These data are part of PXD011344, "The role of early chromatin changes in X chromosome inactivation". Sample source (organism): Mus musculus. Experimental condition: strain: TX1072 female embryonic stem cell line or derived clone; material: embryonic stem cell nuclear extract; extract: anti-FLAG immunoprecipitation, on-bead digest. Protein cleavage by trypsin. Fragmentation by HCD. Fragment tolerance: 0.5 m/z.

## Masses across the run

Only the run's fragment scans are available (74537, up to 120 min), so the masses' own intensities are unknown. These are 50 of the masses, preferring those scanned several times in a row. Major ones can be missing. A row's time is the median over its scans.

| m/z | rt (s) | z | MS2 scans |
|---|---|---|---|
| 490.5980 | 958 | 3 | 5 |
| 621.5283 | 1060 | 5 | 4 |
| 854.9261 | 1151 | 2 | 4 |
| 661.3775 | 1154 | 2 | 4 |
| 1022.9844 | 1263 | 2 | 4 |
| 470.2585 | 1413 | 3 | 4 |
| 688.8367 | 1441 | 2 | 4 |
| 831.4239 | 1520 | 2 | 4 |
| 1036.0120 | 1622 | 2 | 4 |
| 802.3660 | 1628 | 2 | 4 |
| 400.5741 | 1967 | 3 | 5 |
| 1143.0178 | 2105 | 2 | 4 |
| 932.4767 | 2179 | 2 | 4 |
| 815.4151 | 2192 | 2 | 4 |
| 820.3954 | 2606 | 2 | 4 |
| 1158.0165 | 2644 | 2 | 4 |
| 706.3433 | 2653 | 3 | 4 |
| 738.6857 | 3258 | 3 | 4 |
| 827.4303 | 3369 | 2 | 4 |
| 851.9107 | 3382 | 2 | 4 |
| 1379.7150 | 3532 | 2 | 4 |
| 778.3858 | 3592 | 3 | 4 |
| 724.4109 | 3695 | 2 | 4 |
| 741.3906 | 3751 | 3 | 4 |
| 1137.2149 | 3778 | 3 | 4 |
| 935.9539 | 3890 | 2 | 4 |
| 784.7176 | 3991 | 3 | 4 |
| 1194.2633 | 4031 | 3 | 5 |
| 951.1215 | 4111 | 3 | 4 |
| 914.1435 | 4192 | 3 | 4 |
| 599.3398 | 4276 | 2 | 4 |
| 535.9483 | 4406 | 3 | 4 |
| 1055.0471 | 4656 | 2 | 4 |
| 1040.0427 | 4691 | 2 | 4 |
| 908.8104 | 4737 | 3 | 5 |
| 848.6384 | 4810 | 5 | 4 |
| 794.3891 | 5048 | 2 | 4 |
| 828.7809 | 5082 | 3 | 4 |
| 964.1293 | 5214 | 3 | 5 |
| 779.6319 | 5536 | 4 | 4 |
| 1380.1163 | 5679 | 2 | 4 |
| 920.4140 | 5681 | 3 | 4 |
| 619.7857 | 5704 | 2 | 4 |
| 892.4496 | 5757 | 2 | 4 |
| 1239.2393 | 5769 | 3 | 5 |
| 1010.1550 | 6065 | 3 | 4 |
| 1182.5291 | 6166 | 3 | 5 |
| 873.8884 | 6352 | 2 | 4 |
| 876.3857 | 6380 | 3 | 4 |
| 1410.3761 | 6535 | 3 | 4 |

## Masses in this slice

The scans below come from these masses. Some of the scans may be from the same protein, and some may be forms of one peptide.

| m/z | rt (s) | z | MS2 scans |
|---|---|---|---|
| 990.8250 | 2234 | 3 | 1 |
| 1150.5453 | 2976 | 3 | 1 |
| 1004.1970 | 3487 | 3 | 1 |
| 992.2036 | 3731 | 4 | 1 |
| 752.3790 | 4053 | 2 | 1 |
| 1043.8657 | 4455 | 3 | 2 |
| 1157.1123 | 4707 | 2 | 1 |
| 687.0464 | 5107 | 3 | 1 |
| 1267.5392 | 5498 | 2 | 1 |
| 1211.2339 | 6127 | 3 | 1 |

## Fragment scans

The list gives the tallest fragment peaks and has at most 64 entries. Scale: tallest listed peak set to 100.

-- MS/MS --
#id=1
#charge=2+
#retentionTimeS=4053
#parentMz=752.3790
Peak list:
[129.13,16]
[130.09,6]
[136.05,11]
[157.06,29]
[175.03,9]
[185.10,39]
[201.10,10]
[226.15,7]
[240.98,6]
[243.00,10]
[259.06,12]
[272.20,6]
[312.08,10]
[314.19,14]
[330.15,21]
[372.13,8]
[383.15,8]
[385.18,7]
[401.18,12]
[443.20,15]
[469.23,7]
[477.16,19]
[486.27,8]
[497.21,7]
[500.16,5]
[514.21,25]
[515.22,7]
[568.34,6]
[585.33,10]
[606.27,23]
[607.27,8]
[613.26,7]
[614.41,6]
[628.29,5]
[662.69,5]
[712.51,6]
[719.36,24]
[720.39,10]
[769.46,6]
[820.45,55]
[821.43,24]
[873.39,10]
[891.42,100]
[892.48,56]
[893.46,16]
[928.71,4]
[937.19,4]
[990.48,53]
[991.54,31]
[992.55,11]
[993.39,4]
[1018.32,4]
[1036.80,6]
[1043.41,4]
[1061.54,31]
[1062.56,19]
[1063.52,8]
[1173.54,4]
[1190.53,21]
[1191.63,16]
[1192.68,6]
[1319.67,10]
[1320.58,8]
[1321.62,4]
Best candidate: ALEEAVATLEAQCR (confidence 99%)
Assigned peaks: {"y1-H2O or a2": 157.06, "y1": 175.03, "b2": 185.10, "b3": 314.19, "b4": 443.20, "y4": 477.16, "a5": 486.27, "b5-NH3": 497.21, "b5": 514.21, "b5 M+1": 515.22, "a6": 585.33, "y5": 606.27, "y5 M+1": 607.27, "b6": 613.26, "y6": 719.36, "y6 M+1": 720.39, "y7": 820.45, "y7 M+1": 821.43, "y8-H2O": 873.39, "y8": 891.42, "y8 M+1": 892.48, "y9": 990.48, "y9 M+1": 991.54, "y10": 1061.54, "y10 M+1": 1062.56, "y11-NH3": 1173.54, "y11": 1190.53, "y11 M+1": 1191.63, "y12": 1319.67, "y12 M+1": 1320.58}

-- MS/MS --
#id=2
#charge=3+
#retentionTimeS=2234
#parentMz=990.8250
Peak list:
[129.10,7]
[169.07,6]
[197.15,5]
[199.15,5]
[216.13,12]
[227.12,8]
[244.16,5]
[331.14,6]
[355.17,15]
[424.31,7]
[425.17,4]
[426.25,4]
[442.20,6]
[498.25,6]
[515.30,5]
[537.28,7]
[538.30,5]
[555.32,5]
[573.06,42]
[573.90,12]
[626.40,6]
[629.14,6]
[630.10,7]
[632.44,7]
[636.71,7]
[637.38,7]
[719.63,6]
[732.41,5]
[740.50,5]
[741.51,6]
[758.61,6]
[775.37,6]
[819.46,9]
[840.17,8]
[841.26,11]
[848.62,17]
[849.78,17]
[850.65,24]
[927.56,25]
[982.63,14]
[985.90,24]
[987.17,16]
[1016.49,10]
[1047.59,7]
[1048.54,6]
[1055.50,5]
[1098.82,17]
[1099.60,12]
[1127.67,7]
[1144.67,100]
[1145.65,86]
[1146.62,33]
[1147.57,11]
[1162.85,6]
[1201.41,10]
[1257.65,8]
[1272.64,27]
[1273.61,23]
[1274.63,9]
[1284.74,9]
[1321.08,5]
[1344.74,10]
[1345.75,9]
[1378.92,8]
Best candidate: SQDTTNKPQSNAPEQSLPVNCVSELRK (confidence 90%)
Assigned peaks: {"y1-H2O": 129.10, "b2-NH3": 199.15, "b2": 216.13, "b3": 331.14, "y10^2": 573.06, "y5": 632.44, "b7": 775.37, "b16-H2O^2": 848.62, "y18^2": 985.90, "y9": 1047.59, "y20^2": 1098.82, "y10-NH3": 1127.67, "y10": 1144.67, "y10 M+1": 1145.65, "y21^2": 1162.85, "y11": 1257.65, "b12": 1272.64, "b12 M+1": 1273.61, "y12": 1344.74, "y12 M+1": 1345.75}

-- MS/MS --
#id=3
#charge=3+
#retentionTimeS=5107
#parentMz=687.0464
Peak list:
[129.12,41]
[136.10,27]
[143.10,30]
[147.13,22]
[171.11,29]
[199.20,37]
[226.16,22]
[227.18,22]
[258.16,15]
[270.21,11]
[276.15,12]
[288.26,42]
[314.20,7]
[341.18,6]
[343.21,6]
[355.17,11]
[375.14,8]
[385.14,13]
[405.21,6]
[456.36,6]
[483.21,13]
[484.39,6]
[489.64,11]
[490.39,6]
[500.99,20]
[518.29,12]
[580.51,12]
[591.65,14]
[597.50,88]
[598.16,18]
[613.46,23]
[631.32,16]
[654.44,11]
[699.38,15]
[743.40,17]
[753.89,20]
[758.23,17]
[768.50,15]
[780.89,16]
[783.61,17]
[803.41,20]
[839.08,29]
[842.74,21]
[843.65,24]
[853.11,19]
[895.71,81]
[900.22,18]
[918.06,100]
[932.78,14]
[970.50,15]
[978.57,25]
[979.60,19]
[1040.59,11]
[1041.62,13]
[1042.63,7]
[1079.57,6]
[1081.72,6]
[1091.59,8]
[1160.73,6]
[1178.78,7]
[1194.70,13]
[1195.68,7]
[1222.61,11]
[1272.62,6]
Best candidate: IGVPQEQLCLPLHILEEK (confidence 99%)
Assigned peaks: {"y1-H2O": 129.12, "a2": 143.10, "y1": 147.13, "b2": 171.11, "y2-H2O": 258.16, "b3": 270.21, "y2": 276.15, "y3": 405.21, "y4": 518.29, "y10^2": 598.16, "y5": 631.32, "y11^2": 654.44, "y6": 768.50, "y15^2": 895.71, "y8": 978.57, "y8 M+1": 979.60, "b10": 1081.72, "y9": 1091.59, "b11-H2O": 1160.73, "b11": 1178.78, "y10": 1194.70, "y10 M+1": 1195.68}

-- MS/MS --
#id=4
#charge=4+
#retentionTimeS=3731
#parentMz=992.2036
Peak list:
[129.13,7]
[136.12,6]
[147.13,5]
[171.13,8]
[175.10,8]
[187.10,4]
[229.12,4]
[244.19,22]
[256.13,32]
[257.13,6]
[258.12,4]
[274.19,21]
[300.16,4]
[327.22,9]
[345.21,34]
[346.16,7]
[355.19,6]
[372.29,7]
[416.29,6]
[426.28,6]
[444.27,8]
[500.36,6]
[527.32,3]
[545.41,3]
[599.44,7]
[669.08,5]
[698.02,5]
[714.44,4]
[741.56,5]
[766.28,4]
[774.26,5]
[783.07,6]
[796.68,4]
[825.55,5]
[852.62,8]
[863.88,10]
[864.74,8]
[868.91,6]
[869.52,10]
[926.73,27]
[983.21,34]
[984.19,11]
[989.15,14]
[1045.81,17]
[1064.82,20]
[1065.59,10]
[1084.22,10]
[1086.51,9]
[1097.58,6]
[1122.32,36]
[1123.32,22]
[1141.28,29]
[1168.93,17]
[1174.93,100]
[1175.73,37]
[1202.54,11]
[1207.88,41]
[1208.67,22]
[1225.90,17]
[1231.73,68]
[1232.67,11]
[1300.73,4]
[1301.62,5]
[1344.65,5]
Best candidate: SSVAVTNGGVEHDLDQIDYIDSCTTEEEENDVKQPK picked at isotope +1 (confidence 85%)
Assigned peaks: {"y1-H2O": 129.13, "imm(Y)": 136.12, "b2": 175.10, "y2": 244.19, "b3-H2O": 256.13, "b3": 274.19, "y5^2": 300.16, "b4-H2O": 327.22, "b4": 345.21, "y3-NH3": 355.19, "y3": 372.29, "a5": 416.29, "b5-H2O": 426.28, "b5": 444.27, "y4": 500.36, "b6-H2O": 527.32, "b6": 545.41, "y5": 599.44, "y6": 714.44, "b15^2": 741.56, "y14^2": 825.55, "y15^2": 868.91, "y16^2": 926.73, "y17^2": 983.21, "y25^3": 989.15, "y18^2 or y27^3": 1064.82, "y28^3": 1084.22, "y9": 1086.51, "y19^2": 1122.32, "y30^3": 1141.28, "y31^3": 1174.93, "y32^3": 1207.88, "y11": 1344.65}

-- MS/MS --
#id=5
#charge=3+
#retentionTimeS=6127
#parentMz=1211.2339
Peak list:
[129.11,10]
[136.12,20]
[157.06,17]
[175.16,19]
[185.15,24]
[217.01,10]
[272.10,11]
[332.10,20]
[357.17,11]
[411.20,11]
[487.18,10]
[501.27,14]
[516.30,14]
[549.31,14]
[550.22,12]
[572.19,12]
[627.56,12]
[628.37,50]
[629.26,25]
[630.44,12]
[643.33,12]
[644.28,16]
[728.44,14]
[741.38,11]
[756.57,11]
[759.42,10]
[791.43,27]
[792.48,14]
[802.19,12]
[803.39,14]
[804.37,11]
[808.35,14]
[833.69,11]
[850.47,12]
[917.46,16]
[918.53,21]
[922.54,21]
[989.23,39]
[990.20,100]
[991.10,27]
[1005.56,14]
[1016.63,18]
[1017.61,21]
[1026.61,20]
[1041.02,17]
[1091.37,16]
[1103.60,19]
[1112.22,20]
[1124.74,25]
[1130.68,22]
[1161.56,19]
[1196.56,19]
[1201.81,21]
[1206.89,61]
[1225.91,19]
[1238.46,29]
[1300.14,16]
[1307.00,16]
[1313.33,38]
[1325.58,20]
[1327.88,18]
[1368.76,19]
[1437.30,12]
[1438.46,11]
Best candidate: ALSEDLQTFSSEDEVPCCGYLNVLVNQGWKER picked at isotope +2 (confidence 85%) or ALSEDLQ(+0.98)TFSSEDEVPCCGYLNVLVNQGWKER picked at isotope +1 (confidence 10%)
The extra dalton could be deamidation or an isotope peak.
Assigned peaks for the leading candidate: {"imm(Y)": 136.12, "a2 or y1-H2O": 157.06, "y1": 175.16, "b2": 185.15, "b3": 272.10, "b5": 516.30, "y16^3": 628.37, "y12^2": 728.44, "y6": 803.39, "y7": 917.46, "y17^2": 990.20, "b9": 1005.56, "y8": 1016.63, "y20^2 or b11-H2O": 1161.56, "b22^2": 1201.81, "y23^2": 1313.33, "y25^2": 1437.30}

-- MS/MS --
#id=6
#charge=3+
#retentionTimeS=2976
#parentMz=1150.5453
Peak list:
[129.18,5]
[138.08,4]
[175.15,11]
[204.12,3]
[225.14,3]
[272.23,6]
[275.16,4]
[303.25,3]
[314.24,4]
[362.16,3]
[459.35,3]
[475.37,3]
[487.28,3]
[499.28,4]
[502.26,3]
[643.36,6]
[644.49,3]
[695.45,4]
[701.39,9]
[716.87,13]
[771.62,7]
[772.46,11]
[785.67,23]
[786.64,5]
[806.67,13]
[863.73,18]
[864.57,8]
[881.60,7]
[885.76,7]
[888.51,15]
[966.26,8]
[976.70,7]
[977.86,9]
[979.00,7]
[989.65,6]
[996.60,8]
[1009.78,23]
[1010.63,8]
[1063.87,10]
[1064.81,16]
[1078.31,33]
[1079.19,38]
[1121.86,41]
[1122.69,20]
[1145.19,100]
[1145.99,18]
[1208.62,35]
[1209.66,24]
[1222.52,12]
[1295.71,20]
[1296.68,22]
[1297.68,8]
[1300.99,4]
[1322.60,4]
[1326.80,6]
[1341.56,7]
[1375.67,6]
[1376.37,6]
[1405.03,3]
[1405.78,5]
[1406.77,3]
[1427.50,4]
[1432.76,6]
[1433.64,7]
Best candidate: SENRVDVTSSFPMTETVHHSPAYSFPAATQR (confidence 90%)
Assigned peaks: {"y1": 175.15, "y2": 303.25, "y4": 475.37, "b4": 487.28, "y6": 643.36, "y6 M+1": 644.49, "b6": 701.39, "y13^2 or b13-H2O^2": 716.87, "y7-H2O or a7": 772.46, "y14^2": 785.67, "y16^2": 885.76, "b18^2": 1009.78, "b19^2": 1078.31, "b20^2 or y30^3": 1121.86, "y11": 1208.62, "y11 M+1": 1209.66, "b11": 1222.52, "y12": 1295.71, "b13-NH3": 1433.64}

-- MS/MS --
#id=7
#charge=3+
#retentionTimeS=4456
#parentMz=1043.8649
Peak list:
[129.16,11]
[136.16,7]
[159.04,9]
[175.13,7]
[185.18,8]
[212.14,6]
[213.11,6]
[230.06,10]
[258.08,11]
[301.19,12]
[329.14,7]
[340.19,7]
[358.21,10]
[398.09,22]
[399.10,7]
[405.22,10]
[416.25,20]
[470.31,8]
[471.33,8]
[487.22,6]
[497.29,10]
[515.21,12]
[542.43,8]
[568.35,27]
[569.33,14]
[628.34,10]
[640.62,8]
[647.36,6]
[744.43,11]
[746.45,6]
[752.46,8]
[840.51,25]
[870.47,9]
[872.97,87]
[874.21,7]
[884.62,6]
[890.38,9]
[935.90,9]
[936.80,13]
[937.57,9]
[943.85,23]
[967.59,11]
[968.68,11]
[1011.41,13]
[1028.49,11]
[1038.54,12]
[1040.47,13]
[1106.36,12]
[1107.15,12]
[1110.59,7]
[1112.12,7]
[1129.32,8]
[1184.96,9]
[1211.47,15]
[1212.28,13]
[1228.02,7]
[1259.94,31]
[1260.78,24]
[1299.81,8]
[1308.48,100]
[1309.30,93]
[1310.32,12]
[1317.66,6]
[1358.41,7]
Best candidate: SAAADVPPPLPNKPPPEDYYEEALPLGPGK (confidence 90%)
Assigned peaks: {"y1-H2O": 129.16, "imm(Y)": 136.16, "b2": 159.04, "b3-H2O": 212.14, "b3-NH3": 213.11, "b3": 230.06, "y3 or b4": 301.19, "y4-H2O": 340.19, "y4": 358.21, "b5-H2O": 398.09, "b5-H2O M+1": 399.10, "b5": 416.25, "a6": 487.22, "b6-H2O": 497.29, "b6": 515.21, "y6": 568.35, "y8": 752.46, "y17^2": 936.80, "y26^3": 943.85, "y27^3": 967.59, "y20^2": 1106.36, "y22^2": 1211.47, "y23^2": 1259.94, "y24^2": 1308.48}

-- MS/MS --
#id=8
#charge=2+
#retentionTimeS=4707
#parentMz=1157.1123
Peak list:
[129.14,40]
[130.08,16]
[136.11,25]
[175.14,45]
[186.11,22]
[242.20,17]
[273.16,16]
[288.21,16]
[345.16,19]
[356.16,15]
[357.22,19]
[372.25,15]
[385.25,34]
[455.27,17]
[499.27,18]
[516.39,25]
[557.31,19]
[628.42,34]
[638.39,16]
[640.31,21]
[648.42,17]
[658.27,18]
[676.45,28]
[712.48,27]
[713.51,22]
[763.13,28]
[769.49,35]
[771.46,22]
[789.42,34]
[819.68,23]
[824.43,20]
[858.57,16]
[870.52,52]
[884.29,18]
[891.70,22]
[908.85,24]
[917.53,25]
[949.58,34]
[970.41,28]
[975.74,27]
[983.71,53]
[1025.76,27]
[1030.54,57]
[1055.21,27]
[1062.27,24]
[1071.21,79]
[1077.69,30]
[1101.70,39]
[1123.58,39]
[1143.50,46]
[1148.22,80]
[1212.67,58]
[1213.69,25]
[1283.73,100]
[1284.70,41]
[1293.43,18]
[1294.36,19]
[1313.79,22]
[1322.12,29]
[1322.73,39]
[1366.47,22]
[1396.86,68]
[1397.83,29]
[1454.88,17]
Best candidate: GDSSAEELKLATQLTGPVMPIR (confidence 99%)
Assigned peaks: {"y1": 175.14, "b3-H2O": 242.20, "y2": 288.21, "y3": 385.25, "y4-NH3": 499.27, "y4": 516.39, "b7-H2O": 658.27, "y6": 712.48, "y14^2": 763.13, "y7": 769.49, "b8-H2O": 771.46, "b8": 789.42, "y15^2": 819.68, "y8": 870.52, "y16^2": 884.29, "b9": 917.53, "y9": 983.71, "b10": 1030.54, "y20-H2O^2": 1062.27, "y20^2": 1071.21, "b11": 1101.70, "parent-H2O^2": 1148.22, "y11": 1212.67, "y11 M+1": 1213.69, "y12": 1283.73, "y12 M+1": 1284.70, "y13": 1396.86, "y13 M+1": 1397.83}

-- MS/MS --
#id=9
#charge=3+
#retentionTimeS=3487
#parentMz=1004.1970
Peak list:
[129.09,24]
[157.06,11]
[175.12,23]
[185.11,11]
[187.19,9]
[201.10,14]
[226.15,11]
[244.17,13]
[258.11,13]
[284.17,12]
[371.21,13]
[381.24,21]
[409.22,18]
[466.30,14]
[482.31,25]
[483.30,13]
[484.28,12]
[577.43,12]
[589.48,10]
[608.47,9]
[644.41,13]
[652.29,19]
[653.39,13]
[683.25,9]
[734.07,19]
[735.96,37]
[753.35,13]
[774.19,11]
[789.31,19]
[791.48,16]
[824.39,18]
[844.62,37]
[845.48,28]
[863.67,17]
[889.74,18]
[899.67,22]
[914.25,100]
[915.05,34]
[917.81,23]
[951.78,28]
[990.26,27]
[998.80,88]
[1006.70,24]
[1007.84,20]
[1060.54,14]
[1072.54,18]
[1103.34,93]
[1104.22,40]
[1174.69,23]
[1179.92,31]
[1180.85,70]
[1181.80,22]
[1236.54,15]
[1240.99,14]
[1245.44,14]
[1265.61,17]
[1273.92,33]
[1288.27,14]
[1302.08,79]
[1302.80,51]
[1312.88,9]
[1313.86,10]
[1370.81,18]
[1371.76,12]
Best candidate: ASLHGGEPTTIIRQDLGSPEGIALDHLGR (confidence 90%)
Assigned peaks: {"y1": 175.12, "a3": 244.17, "b4": 409.22, "b5": 466.30, "y4": 482.31, "b12^2 or y11^2": 589.48, "b7": 652.29, "b15^2": 789.31, "b26^3": 889.74, "y26^3": 914.25, "y17^2 or b18^2": 917.81, "y9 or y27^3": 951.78, "y22^2": 1179.92, "b25^2": 1265.61, "y25^2": 1302.08}

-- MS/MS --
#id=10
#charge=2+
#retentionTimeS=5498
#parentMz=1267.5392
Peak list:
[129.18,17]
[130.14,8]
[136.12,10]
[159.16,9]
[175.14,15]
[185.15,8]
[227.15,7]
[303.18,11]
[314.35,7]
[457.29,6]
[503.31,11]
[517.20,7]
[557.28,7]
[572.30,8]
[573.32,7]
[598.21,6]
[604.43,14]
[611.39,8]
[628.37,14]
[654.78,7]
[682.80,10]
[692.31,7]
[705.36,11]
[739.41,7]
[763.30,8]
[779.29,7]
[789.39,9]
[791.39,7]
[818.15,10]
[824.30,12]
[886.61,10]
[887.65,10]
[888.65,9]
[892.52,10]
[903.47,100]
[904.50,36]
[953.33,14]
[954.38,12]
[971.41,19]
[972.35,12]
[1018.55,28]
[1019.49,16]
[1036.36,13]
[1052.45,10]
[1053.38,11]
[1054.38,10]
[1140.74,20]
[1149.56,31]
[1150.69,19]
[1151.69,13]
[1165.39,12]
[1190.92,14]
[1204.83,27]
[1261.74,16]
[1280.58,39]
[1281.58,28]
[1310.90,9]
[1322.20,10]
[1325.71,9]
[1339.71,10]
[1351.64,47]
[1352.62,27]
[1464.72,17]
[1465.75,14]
Best candidate: no confident match

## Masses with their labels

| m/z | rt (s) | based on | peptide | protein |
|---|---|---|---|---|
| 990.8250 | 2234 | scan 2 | SQDTTNKPQSNAPEQSLPVNCVSELRK | Afap1l1 |
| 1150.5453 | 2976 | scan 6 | SENRVDVTSSFPMTETVHHSPAYSFPAATQR | Lrch3 |
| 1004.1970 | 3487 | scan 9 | ASLHGGEPTTIIRQDLGSPEGIALDHLGR | Nid1 |
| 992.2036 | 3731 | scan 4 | SSVAVTNGGVEHDLDQIDYIDSCTTEEEENDVKQPK picked at isotope +1 | Lrch3 |
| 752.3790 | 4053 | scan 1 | ALEEAVATLEAQCR | Afap1l1 |
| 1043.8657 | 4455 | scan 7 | SAAADVPPPLPNKPPPEDYYEEALPLGPGK | Afap1l1 |
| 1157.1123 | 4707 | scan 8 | GDSSAEELKLATQLTGPVMPIR | Rpl13 |
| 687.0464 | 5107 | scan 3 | IGVPQEQLCLPLHILEEK | Lrch3 |
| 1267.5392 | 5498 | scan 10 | unknown | - |
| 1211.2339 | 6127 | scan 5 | ALSEDLQTFSSEDEVPCCGYLNVLVNQGWKER picked at isotope +2 | Afap1l1 |

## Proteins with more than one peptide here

- Scans 1, 2, 5 and 7: 4 peptides of Actin filament-associated protein 1-like 1 (Afap1l1, Q8BZI0). These scans cover residues 108-137, 405-436, 664-677 and 717-743 of its 768 residues.
- Scans 3, 4 and 6: 3 peptides of DISP complex protein LRCH3 (Lrch3, Q8BVU0). These scans cover residues 359-394, 570-600 and 725-742 of its 778 residues.